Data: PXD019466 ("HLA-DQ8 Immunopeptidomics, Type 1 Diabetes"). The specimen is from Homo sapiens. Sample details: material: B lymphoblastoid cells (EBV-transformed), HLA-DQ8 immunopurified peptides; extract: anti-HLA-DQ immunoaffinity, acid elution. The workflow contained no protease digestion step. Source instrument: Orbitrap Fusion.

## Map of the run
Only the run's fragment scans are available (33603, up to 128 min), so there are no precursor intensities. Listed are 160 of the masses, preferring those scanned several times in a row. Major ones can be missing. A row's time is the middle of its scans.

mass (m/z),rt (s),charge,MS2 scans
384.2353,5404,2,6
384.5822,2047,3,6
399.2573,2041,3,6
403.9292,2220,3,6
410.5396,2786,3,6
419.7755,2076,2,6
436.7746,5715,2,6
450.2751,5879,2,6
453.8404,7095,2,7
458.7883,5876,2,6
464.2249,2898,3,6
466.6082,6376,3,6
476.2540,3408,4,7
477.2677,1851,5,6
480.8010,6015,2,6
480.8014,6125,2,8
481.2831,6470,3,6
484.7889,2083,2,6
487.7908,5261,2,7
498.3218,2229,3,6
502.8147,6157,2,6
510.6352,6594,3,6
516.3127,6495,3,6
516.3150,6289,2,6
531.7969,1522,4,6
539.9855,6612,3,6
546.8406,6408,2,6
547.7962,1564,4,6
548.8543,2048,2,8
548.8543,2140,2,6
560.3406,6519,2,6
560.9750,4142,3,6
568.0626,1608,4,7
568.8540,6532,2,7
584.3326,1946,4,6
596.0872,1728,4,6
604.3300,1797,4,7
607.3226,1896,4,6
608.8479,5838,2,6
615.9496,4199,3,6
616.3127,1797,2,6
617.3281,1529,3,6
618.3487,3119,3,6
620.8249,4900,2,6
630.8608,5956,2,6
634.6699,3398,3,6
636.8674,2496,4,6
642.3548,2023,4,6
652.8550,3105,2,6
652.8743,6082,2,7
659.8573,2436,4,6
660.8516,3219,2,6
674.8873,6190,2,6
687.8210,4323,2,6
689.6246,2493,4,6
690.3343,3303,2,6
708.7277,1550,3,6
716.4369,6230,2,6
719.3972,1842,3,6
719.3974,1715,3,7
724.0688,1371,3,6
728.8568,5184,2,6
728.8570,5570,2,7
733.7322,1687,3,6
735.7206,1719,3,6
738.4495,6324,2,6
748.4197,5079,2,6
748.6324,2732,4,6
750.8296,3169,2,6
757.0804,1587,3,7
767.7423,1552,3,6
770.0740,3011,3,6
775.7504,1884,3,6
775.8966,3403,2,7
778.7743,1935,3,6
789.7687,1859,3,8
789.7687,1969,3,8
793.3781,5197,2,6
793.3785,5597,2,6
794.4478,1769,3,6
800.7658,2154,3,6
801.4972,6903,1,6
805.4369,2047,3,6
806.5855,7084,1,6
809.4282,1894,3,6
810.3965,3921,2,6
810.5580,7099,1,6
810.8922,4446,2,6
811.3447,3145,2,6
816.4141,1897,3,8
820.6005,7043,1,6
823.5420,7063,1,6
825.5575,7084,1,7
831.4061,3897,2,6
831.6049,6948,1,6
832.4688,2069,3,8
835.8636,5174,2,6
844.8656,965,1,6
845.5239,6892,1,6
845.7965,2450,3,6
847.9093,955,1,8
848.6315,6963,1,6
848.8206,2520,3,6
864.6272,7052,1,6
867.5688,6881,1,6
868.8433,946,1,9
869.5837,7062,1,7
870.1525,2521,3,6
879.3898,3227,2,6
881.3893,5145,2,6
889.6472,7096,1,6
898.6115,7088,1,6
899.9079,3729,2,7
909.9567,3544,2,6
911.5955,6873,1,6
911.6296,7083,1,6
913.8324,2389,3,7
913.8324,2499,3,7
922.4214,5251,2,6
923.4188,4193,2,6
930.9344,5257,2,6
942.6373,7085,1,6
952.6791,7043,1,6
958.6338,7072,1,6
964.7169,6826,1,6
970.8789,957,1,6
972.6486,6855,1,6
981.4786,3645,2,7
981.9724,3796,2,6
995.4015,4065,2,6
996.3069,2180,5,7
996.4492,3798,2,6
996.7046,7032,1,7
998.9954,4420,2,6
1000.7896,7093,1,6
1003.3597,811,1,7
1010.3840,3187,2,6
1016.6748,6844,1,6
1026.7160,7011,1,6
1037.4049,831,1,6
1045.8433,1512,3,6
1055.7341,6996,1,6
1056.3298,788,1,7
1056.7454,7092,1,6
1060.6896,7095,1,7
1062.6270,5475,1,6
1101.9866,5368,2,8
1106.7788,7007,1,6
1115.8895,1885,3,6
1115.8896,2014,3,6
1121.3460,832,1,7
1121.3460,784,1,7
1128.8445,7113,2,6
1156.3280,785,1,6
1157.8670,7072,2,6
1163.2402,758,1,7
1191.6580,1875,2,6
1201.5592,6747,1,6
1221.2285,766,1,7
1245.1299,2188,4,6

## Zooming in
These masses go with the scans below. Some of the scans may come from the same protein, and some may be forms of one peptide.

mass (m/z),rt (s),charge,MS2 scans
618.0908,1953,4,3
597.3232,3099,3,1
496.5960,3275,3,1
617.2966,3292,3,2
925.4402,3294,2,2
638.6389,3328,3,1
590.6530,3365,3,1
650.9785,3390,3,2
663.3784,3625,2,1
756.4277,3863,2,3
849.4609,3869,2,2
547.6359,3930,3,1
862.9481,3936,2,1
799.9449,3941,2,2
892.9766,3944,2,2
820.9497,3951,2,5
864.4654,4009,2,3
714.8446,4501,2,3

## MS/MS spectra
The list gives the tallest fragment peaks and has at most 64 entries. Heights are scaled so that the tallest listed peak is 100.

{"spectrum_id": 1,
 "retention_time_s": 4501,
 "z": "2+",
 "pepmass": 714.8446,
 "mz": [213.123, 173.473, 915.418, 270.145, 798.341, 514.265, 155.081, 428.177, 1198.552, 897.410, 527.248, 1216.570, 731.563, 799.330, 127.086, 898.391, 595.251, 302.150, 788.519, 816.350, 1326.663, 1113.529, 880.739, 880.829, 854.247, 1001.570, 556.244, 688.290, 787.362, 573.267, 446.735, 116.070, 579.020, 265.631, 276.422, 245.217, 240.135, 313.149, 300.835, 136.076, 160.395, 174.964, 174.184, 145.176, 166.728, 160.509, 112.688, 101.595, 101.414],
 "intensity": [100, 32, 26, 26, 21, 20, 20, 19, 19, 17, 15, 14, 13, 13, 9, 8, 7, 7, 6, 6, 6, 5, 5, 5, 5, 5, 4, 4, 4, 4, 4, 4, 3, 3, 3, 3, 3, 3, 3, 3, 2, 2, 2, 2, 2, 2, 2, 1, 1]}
Assignments: y(1) = 116.070, y(2) = 213.123, y(3) = 270.145, y(5) = 514.265, b(5) = 573.267, b(8) = 816.350, b(9) = 915.418, b(12) = 1216.570, b(5)-NH3 = 556.244, b(8)-H2O = 798.341, b(8)-NH3 = 799.330, b(9)-H2O = 897.410, b(9)-NH3 = 898.391, b(12)-H2O = 1198.552, int. GP-CO = 127.086, int. GP = 155.081, int. PFG = 302.150, int. PSGA = 313.149, int. PSGAD = 428.177, int. PSGADV = 527.248, imm. Y = 136.076
Top candidate: QPYPSGADVPFGPP 90%

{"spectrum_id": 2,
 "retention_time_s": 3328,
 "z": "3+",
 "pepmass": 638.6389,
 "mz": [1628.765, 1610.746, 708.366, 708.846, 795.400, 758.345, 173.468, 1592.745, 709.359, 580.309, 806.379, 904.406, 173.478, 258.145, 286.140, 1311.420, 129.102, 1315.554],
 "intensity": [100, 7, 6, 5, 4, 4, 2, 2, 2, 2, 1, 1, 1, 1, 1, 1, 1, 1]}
Assignments: y(4) = 580.309, y(6) = 708.366, y(7) = 795.400, y(13)^2 = 708.846, y(15) = 1628.765, b(3) = 286.140, y(15)-H2O = 1610.746, y(15)-NH3^2 = 806.379, a(3) = 258.145
Top candidate: DGIPDRFSGSSSGAERYL 90%

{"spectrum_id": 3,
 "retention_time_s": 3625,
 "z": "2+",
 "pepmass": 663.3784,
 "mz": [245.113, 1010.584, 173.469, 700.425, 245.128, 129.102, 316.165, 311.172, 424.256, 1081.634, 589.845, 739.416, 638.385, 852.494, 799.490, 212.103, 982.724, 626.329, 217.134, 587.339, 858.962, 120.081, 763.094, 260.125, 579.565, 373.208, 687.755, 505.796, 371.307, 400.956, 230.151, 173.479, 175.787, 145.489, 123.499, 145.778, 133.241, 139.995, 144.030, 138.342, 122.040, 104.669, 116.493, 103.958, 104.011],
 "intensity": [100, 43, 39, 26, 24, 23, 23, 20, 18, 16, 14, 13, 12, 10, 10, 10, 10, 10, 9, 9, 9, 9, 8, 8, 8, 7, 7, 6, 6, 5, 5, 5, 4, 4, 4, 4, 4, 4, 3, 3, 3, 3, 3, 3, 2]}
Assignments: y(2) = 245.113, y(3) = 373.208, y(5) = 587.339, y(6) = 700.425, y(7) = 799.490, y(9) = 1010.584, y(9)^2 = 505.796, b(2) = 245.128, b(3) = 316.165, b(6) = 626.329, b(7) = 739.416, b(8) = 852.494, b(10) = 1081.634, b(11)^2 = 589.845, a(2) = 217.134, int. PN = 212.103, int. TK = 230.151, int. PNV = 311.172, int. PNVI = 424.256, int. PNVILT = 638.385, imm. F = 120.081
Top candidate: FPAPNVILTKPE 99%

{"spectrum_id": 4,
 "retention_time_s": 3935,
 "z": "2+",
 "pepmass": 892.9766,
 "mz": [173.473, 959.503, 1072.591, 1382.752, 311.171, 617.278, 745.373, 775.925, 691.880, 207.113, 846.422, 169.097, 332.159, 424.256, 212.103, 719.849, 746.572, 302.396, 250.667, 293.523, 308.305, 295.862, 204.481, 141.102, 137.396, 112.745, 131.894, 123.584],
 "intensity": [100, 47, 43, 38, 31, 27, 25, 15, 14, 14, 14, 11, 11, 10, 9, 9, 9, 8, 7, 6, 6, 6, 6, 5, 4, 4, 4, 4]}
Assignments: y(6) = 617.278, y(7) = 745.373, y(8) = 846.422, y(9) = 959.503, y(10) = 1072.591, y(13) = 1382.752, y(13)^2 = 691.880, y(15)^2 = 775.925, b(3) = 332.159, a(2) = 207.113, int. PA-CO = 141.102, int. PA = 169.097, int. PN = 212.103, int. PNV = 311.171, int. PNVI = 424.256
Top candidate: SFPAPNVILTKPEVSEG 99%

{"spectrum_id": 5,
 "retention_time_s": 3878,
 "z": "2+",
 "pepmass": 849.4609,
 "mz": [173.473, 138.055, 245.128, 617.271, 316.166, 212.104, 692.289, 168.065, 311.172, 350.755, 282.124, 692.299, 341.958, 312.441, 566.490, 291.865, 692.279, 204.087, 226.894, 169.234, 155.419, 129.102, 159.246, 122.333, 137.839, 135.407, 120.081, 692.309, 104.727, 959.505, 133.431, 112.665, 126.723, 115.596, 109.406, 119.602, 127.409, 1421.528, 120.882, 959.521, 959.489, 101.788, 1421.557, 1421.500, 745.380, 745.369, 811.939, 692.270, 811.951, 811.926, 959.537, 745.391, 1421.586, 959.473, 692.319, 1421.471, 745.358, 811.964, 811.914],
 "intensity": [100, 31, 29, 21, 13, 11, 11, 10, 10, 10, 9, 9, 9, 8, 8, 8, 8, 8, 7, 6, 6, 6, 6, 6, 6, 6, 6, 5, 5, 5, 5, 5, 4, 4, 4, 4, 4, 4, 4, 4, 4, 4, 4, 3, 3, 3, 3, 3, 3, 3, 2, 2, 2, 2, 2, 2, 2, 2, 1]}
Against scan 4, this peptide measures about 87.03 Da lighter. The peaks in common include scan 4's y(6), y(7) and y(9). Moved by the same mass: that scan's b(3) to 245.128 (b(2) here).
Assignments: y(6) = 617.271, y(7) = 745.369, y(9) = 959.505, b(2) = 245.128, b(3) = 316.166, b(15)^2 = 811.939, imm. F = 120.081
Top candidate: FPAPNVILTKPEVSEG 90%

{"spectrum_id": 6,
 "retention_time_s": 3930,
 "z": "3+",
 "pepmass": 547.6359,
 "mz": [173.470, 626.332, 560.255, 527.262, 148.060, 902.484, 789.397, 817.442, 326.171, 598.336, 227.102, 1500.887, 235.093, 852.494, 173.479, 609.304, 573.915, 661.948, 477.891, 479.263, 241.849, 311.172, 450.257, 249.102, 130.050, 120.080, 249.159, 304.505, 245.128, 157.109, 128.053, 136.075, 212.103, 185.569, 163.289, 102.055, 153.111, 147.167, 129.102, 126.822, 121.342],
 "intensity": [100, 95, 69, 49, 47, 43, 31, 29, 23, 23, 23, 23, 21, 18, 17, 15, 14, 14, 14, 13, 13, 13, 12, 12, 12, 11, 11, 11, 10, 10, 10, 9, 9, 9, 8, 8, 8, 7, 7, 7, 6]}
Relative to scan 5, this peptide measures about 57.02 Da lighter. Recurring here: scan 5's b(2). Shifted by that mass: that scan's y(6) to 560.255 (y(5) here), y(9) to 902.484 (y(8) here).
Assignments: y(1) = 148.060, y(2) = 235.093, y(5) = 560.255, y(7) = 789.397, y(8) = 902.484, b(2) = 245.128, b(5) = 527.262, b(6) = 626.332, b(8) = 852.494, y(1)-H2O = 130.050, b(6)-NH3 = 609.304, a(6) = 598.336, int. PN = 212.103, int. PE = 227.102, int. PNV = 311.172, int. PEV = 326.171, int. PAPNV = 479.263, imm. E = 102.055, imm. F = 120.080
Top candidate: FPAPNVILTKPEVSE 99%

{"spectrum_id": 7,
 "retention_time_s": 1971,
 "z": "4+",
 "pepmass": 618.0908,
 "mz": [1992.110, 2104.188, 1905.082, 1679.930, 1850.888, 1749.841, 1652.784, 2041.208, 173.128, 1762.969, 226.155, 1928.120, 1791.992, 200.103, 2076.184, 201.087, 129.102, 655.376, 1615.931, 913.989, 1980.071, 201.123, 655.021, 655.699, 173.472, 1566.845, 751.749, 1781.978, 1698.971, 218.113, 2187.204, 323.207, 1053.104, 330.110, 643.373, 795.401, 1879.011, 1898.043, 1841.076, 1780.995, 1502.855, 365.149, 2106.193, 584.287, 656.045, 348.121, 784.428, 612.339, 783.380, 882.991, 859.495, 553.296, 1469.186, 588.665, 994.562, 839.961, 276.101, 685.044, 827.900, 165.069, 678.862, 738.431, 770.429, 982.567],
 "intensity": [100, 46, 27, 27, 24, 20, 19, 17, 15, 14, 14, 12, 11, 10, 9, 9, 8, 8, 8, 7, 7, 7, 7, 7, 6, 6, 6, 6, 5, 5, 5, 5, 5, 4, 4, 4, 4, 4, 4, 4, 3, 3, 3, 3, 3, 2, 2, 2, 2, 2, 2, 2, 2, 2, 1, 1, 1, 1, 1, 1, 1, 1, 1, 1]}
Assignments: no ion series assigned
Top candidate: none found

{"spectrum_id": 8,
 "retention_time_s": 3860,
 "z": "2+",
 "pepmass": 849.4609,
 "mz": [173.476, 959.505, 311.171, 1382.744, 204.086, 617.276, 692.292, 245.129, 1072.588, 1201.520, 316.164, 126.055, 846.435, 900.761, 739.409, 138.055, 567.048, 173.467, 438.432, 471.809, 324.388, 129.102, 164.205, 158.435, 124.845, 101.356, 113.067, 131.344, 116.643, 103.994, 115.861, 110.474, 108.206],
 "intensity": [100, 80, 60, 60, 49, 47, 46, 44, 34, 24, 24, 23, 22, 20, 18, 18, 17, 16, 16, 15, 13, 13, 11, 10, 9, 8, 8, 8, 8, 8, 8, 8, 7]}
Same precursor as scan 5 and at about the same time. The peaks in common include scan 5's b(2), b(3), y(6) and y(9).
Assignments: y(6) = 617.276, y(8) = 846.435, y(9) = 959.505, y(10) = 1072.588, y(13) = 1382.744, b(2) = 245.129, b(3) = 316.164, b(7) = 739.409, int. PNV = 311.171
Top candidate: FPAPNVILTKPEVSEG 90%

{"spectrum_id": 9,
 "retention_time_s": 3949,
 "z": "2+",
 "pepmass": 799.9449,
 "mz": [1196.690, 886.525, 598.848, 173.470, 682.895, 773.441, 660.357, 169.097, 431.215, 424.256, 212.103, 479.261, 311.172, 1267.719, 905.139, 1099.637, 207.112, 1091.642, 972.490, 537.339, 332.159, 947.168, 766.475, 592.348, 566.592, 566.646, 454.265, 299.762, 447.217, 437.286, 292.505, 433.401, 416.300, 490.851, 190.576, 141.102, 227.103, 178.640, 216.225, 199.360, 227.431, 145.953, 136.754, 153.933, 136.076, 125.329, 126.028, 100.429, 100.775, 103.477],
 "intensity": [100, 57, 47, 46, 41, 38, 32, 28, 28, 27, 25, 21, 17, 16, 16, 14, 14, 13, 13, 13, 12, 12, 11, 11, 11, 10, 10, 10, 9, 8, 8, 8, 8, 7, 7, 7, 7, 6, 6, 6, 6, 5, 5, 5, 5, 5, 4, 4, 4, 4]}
Compared with scan 4, the neutral mass is about 186.06 Da lighter. Shared peaks include that scan's b(3). Shifted by that mass: that scan's y(6) to 431.215 (y(4) here), y(8) to 660.357 (y(6) here), y(9) to 773.441 (y(7) here), y(10) to 886.525 (y(8) here), y(13) to 1196.690 (y(11) here).
Assignments: y(4) = 431.215, y(6) = 660.357, y(7) = 773.441, y(8) = 886.525, y(10) = 1099.637, y(11) = 1196.690, y(11)^2 = 598.848, y(12) = 1267.719, y(13)^2 = 682.895, b(3) = 332.159, a(2) = 207.112, int. PA-CO = 141.102, int. PA = 169.097, int. PN = 212.103, int. PE = 227.103, int. PNV = 311.172, int. PNVI = 424.256, int. KPEV = 454.265, int. PAPNV = 479.261, int. PNVIL = 537.339, int. PAPNVI = 592.348
Top candidate: SFPAPNVILTKPEVS 99%

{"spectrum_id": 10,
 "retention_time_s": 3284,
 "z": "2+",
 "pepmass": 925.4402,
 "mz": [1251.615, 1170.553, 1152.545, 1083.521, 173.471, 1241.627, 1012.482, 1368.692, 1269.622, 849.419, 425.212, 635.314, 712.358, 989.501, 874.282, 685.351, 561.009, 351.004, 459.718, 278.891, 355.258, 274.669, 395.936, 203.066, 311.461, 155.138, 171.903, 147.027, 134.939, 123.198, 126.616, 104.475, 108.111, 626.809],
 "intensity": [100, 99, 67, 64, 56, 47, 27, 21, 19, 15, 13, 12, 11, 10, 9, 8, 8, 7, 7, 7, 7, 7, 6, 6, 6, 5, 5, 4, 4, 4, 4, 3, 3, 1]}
Assignments: b(6) = 712.358, b(7) = 849.419, b(8) = 1012.482, b(9) = 1083.521, b(10) = 1170.553, b(11) = 1269.622, b(11)^2 = 635.314, b(12) = 1368.692, y(2)-NH3 = 203.066, b(10)-H2O = 1152.545, a(11) = 1241.627
Top candidate: SPREELHYASVVFDSN 99%

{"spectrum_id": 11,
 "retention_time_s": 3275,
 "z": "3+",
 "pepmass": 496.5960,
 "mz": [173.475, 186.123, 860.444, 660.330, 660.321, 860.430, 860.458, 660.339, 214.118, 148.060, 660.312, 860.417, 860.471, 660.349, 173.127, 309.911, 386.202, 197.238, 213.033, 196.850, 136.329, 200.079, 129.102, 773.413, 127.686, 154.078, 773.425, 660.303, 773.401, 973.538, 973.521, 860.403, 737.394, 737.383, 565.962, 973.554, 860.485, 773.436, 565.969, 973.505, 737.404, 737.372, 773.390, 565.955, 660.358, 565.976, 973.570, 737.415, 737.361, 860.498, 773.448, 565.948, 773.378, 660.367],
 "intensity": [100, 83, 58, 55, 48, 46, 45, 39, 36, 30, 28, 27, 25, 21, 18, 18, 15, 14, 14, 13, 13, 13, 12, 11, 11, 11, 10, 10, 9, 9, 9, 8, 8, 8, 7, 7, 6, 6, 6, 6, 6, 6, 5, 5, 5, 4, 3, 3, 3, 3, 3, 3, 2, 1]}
Assignments: no ion series assigned
Top candidate: unknown

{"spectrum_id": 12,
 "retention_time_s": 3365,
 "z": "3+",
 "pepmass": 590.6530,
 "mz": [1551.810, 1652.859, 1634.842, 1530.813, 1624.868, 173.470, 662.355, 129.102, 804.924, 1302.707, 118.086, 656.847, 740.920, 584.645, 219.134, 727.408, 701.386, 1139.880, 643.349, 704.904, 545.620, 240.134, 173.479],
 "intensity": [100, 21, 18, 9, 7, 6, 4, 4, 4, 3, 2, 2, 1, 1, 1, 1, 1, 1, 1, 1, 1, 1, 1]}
Assignments: y(1) = 118.086, y(2) = 219.134, y(11) = 1302.707, y(12)^2 = 701.386, y(13) = 1530.813, b(2) = 240.134, b(11)^2 = 662.355, b(13) = 1551.810, b(14) = 1652.859, b(14)-H2O = 1634.842, a(14) = 1624.868, parent-H2O^3 = 584.645
Top candidate: (pyro)-QKEVLERTRAELDTV 90%

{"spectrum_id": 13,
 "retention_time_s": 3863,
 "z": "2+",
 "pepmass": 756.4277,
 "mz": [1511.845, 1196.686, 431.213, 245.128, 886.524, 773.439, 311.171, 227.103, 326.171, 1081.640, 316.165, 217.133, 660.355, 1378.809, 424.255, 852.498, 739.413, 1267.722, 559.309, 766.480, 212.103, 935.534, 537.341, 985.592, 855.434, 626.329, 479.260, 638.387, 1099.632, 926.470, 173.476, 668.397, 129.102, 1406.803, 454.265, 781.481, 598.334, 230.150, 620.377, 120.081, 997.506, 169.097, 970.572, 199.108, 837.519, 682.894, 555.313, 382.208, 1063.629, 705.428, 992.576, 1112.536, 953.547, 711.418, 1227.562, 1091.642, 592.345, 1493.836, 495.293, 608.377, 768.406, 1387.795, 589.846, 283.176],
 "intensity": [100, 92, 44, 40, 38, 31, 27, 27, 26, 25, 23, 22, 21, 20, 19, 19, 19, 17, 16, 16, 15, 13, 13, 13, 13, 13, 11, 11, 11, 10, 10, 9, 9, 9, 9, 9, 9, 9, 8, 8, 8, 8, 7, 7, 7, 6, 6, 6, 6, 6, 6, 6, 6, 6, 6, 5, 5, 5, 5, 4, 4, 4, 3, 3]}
Against scan 9, the neutral mass is about 87.03 Da lighter. The peaks in common include that scan's y(4), y(6), y(7), y(8), y(10), y(11), y(12) and y(13)^2. Shifted by that mass: scan 9's b(3) to 245.128 (b(2) here).
Assignments: y(4) = 431.213, y(5) = 559.309, y(6) = 660.355, y(7) = 773.439, y(8) = 886.524, y(9) = 985.592, y(10) = 1099.632, y(11) = 1196.686, y(12) = 1267.722, y(13)^2 = 682.894, b(2) = 245.128, b(3) = 316.165, b(6) = 626.329, b(7) = 739.413, b(8) = 852.498, b(9) = 953.547, b(10) = 1081.640, b(11)^2 = 589.846, b(13) = 1406.803, b(9)-H2O = 935.534, b(10)-H2O = 1063.629, a(2) = 217.133, a(6) = 598.334, a(7) = 711.418, a(13) = 1378.809, parent = 1511.845, int. PA = 169.097, int. PE-CO = 199.108, int. PN = 212.103, int. PE = 227.103, int. TK = 230.150, int. PNV = 311.171, int. PEV = 326.171, int. APNV = 382.208, int. PNVI = 424.255, int. KPEV = 454.265, int. PAPNV = 479.260, int. PNVIL = 537.341, int. PAPNVI = 592.345, int. PNVILT = 638.387, imm. F = 120.081
Top candidate: FPAPNVILTKPEVS 99%

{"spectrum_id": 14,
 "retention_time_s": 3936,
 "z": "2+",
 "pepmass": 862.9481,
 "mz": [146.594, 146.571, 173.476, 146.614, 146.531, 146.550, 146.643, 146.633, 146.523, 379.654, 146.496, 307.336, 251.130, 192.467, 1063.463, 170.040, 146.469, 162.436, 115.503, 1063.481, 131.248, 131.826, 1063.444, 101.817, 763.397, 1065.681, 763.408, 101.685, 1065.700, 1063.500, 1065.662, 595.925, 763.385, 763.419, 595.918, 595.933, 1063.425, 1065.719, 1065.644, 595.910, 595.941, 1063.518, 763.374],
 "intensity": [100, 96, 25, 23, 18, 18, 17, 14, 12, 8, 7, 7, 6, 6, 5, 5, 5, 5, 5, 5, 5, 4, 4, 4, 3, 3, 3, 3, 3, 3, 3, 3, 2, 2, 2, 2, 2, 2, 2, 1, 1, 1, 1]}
Assignments: no ion series assigned
Top candidate: unidentified

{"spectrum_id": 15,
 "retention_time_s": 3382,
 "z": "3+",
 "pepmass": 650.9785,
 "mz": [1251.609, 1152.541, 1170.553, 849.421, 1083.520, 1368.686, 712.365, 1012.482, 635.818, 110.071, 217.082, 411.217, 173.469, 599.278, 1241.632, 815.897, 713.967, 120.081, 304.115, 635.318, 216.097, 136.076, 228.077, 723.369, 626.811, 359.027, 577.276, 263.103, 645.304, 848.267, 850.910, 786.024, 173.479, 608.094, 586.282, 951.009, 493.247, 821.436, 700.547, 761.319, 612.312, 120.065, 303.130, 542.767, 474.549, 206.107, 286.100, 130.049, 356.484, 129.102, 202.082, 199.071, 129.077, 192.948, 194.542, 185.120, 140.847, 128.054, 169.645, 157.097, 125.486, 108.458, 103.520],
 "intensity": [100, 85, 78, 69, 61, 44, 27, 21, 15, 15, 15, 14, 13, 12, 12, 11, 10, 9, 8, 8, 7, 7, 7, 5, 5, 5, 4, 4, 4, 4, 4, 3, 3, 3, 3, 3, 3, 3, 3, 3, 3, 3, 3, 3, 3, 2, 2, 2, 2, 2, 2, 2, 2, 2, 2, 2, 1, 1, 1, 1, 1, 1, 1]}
Against scan 10, this peptide measures about 101.05 Da heavier. The peaks in common include scan 10's b(6), b(7), b(8), b(9), b(10), b(11)^2 and b(12).
Assignments: y(1) = 120.065, b(5) = 599.278, b(6) = 712.365, b(7) = 849.421, b(8) = 1012.482, b(9) = 1083.520, b(10) = 1170.553, b(11)^2 = 635.318, b(12) = 1368.686, b(14)^2 = 815.897, y(2)-H2O = 216.097, y(2)-NH3 = 217.082, y(3)-H2O = 303.130, y(3)-NH3 = 304.115, b(10)-H2O = 1152.541, b(11)-H2O = 1251.609, a(2) = 157.097, parent-NH3^3 = 645.304, int. SN = 202.082, int. FD = 263.103, imm. H = 110.071, imm. F = 120.081, imm. Y = 136.076
Top candidate: SPREELHYASVVFDSNT 99%

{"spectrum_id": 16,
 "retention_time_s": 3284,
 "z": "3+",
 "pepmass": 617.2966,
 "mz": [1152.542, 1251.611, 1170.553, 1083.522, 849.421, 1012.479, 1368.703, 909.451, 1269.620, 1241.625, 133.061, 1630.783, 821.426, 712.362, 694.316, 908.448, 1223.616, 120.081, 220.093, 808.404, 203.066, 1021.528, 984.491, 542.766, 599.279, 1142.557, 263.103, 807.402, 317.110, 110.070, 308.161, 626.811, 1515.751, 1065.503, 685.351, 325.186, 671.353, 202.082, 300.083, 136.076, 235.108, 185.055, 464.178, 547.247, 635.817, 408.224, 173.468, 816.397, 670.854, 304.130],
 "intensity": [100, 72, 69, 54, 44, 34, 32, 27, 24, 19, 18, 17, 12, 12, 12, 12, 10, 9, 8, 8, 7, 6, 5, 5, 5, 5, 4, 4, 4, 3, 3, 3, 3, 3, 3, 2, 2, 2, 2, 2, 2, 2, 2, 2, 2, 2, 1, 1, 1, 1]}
Same neutral mass as scan 10, in a different charge state and at about the same time. Recurring here: scan 10's b(6), b(7), b(8), b(9), b(10), b(11) and b(12).
Assignments: y(1) = 133.061, y(2) = 220.093, y(11) = 1251.611, b(5) = 599.279, b(6) = 712.362, b(7) = 849.421, b(8) = 1012.479, b(9) = 1083.522, b(10) = 1170.553, b(11) = 1269.620, b(12) = 1368.703, b(13) = 1515.751, b(14) = 1630.783, y(2)-H2O = 202.082, y(2)-NH3 = 203.066, y(3)-H2O = 317.110, y(4)-H2O = 464.178, b(9)-H2O = 1065.503, b(10)-H2O = 1152.542, a(7) = 821.426, a(8) = 984.491, a(10) = 1142.557, a(11) = 1241.625, int. YA = 235.108, int. FD = 263.103, imm. H = 110.070, imm. F = 120.081, imm. Y = 136.076
Top candidate: SPREELHYASVVFDSN 99%

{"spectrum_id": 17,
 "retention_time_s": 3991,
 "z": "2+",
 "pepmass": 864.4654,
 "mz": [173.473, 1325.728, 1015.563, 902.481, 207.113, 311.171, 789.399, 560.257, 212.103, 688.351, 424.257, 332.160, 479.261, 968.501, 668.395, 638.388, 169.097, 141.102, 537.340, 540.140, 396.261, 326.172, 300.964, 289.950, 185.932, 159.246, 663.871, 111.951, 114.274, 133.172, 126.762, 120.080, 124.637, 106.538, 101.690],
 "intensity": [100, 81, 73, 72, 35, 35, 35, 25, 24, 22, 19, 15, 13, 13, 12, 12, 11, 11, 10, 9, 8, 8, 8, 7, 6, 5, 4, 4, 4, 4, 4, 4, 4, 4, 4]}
Against scan 4, this peptide measures about 57.02 Da lighter. Recurring here: that scan's b(3). Shifted by that mass: scan 4's y(6) to 560.257 (y(5) here), y(7) to 688.351 (y(6) here), y(8) to 789.399 (y(7) here), y(9) to 902.481 (y(8) here), y(10) to 1015.563 (y(9) here).
Assignments: y(5) = 560.257, y(6) = 688.351, y(7) = 789.399, y(8) = 902.481, y(9) = 1015.563, y(12) = 1325.728, b(3) = 332.160, a(2) = 207.113, int. PA-CO = 141.102, int. PA = 169.097, int. PN = 212.103, int. PNV = 311.171, int. PEV = 326.172, int. PNVI = 424.257, int. PAPNV = 479.261, int. PNVIL = 537.340, int. PNVILT = 638.388, imm. F = 120.080
Top candidate: SFPAPNVILTKPEVSE 90%

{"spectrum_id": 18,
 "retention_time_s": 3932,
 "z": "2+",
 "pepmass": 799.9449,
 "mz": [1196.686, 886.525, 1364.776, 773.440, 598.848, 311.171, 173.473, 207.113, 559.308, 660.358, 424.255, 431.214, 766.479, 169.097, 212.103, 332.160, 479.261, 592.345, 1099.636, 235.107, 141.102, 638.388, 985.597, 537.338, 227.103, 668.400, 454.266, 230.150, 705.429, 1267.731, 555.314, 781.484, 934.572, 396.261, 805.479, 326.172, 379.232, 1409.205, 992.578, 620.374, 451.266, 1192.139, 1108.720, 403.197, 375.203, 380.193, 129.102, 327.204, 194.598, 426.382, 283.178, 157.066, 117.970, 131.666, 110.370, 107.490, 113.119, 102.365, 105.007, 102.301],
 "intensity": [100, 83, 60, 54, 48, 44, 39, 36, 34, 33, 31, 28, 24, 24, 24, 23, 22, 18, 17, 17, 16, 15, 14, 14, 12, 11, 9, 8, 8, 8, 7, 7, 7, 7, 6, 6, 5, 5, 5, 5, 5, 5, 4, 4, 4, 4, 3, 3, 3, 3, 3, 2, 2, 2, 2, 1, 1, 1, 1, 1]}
The same precursor as scan 9 and at about the same time. The peaks in common include scan 9's y(4), y(6), y(7), y(8), y(10), y(11), y(11)^2 and y(12).
Assignments: y(4) = 431.214, y(5) = 559.308, y(6) = 660.358, y(7) = 773.440, y(8) = 886.525, y(9) = 985.597, y(10) = 1099.636, y(11) = 1196.686, y(11)^2 = 598.848, y(12) = 1267.731, y(13) = 1364.776, b(2) = 235.107, b(3) = 332.160, b(4) = 403.197, a(2) = 207.113, a(4) = 375.203, int. PA-CO = 141.102, int. PA = 169.097, int. PN = 212.103, int. PE = 227.103, int. TK = 230.150, int. PNV = 311.171, int. PEV = 326.172, int. NVI = 327.204, int. PAPN = 380.193, int. PNVI = 424.255, int. KPEV = 454.266, int. PAPNV = 479.261, int. PNVIL = 537.338, int. PAPNVI = 592.345, int. PNVILT = 638.388
Top candidate: SFPAPNVILTKPEVS 99%

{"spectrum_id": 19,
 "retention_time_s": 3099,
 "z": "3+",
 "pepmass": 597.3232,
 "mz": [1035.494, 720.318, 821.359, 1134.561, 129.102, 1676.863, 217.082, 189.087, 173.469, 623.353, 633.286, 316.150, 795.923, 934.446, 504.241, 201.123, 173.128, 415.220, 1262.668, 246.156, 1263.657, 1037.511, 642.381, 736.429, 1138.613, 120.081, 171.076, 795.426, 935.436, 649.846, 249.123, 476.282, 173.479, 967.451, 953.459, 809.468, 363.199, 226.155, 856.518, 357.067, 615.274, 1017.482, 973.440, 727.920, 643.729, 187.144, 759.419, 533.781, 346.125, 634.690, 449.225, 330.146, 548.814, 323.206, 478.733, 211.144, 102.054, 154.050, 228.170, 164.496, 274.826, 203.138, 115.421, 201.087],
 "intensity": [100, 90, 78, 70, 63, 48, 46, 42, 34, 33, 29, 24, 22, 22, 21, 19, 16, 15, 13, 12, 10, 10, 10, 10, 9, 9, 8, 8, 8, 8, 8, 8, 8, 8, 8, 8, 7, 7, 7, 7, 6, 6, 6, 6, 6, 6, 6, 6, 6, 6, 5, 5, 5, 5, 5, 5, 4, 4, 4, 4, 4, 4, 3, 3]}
Assignments: y(2) = 246.156, y(4) = 504.241, y(5) = 633.286, y(6) = 720.318, y(7) = 821.359, y(8) = 934.446, y(9) = 1035.494, y(10) = 1134.561, y(11) = 1262.668, y(14)^2 = 795.426, y(15) = 1676.863, b(2) = 201.123, b(3) = 316.150, b(8) = 856.518, y(5)-H2O = 615.274, y(9)-H2O = 1017.482, a(2) = 173.128, int. TS-H2O = 171.076, int. TS = 189.087, int. EA = 201.087, int. SE = 217.082, int. VK = 228.170, int. SEE = 346.125, int. SDLV = 415.220, imm. E = 102.054
Top candidate: ISDLVKVTLTSEEEAR 98%

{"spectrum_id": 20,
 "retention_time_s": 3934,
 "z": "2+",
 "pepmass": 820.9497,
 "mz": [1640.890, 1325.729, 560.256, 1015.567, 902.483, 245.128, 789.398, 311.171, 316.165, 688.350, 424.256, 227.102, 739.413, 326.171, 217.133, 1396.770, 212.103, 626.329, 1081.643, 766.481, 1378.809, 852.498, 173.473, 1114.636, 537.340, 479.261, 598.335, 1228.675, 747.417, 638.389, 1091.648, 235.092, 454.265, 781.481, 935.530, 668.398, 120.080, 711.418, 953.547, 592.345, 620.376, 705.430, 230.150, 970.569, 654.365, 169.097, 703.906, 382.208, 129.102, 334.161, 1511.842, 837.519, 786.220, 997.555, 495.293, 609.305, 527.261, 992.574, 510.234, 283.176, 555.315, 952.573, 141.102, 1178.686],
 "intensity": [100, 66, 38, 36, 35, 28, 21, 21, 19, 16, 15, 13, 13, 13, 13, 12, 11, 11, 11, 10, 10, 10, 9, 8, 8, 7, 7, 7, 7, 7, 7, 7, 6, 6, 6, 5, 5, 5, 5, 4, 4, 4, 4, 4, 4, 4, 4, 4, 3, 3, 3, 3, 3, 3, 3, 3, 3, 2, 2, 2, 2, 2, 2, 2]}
The same neutral mass as scan 6, at another charge and at about the same time. Recurring here: scan 6's b(2), b(5), b(6), b(8), y(2), y(5), y(7) and y(8).
Assignments: y(2) = 235.092, y(3) = 334.161, y(5) = 560.256, y(6) = 688.350, y(7) = 789.398, y(8) = 902.483, y(9) = 1015.567, y(10) = 1114.636, y(11) = 1228.675, y(12) = 1325.729, y(13) = 1396.770, b(2) = 245.128, b(3) = 316.165, b(5) = 527.261, b(6) = 626.329, b(7) = 739.413, b(8) = 852.498, b(9) = 953.547, b(10) = 1081.643, b(11) = 1178.686, b(12)^2 = 654.365, b(13)^2 = 703.906, b(14)^2 = 747.417, y(9)-H2O = 997.555, b(5)-NH3 = 510.234, b(6)-NH3 = 609.305, b(9)-H2O = 935.530, a(2) = 217.133, a(6) = 598.335, a(7) = 711.418, parent = 1640.890, int. PA-CO = 141.102, int. PA = 169.097, int. PN = 212.103, int. PE = 227.102, int. TK = 230.150, int. PNV = 311.171, int. PEV = 326.171, int. APNV = 382.208, int. PNVI = 424.256, int. KPEV = 454.265, int. PAPNV = 479.261, int. PNVIL = 537.340, int. PAPNVI = 592.345, int. PNVILT = 638.389, imm. F = 120.080
Top candidate: FPAPNVILTKPEVSE 99%

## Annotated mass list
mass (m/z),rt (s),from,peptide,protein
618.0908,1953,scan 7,unlabelled,-
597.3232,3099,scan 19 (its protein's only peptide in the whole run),ISDLVKVTLTSEEEAR,LDHA (rests on one peptide)
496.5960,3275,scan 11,unlabelled,-
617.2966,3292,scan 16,SPREELHYASVVFDSN,CD300A
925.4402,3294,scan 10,SPREELHYASVVFDSN,CD300A
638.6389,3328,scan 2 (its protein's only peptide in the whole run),DGIPDRFSGSSSGAERYL,IGLV4-69 (rests on one peptide)
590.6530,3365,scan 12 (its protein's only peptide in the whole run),(pyro)-QKEVLERTRAELDTV,HLA-DQB1 (rests on one peptide)
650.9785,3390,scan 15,SPREELHYASVVFDSNT,CD300A
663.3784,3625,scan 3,FPAPNVILTKPE,ICAM1
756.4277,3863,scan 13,FPAPNVILTKPEVS,ICAM1
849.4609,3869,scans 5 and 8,FPAPNVILTKPEVSEG,ICAM1
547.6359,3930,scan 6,FPAPNVILTKPEVSE,ICAM1
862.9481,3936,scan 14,unlabelled,-
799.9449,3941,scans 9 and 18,SFPAPNVILTKPEVS,ICAM1
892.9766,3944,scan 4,SFPAPNVILTKPEVSEG,ICAM1
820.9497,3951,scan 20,FPAPNVILTKPEVSE,ICAM1
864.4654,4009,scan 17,SFPAPNVILTKPEVSE,ICAM1
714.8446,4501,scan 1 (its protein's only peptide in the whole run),QPYPSGADVPFGPP,NPC1 (rests on one peptide)

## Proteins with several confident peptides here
- Scans 3, 4, 5, 6, 8, 9, 13, 17, 18 and 20: 7 peptides of Intercellular adhesion molecule 1 (ICAM1, P05362). These scans cover residues 309-325 of its 532 residues.
- Scans 10, 15 and 16: 2 peptides of CMRF35-like molecule 8 (CD300A, Q9UGN4). These scans cover residues 260-276 of its 299 residues.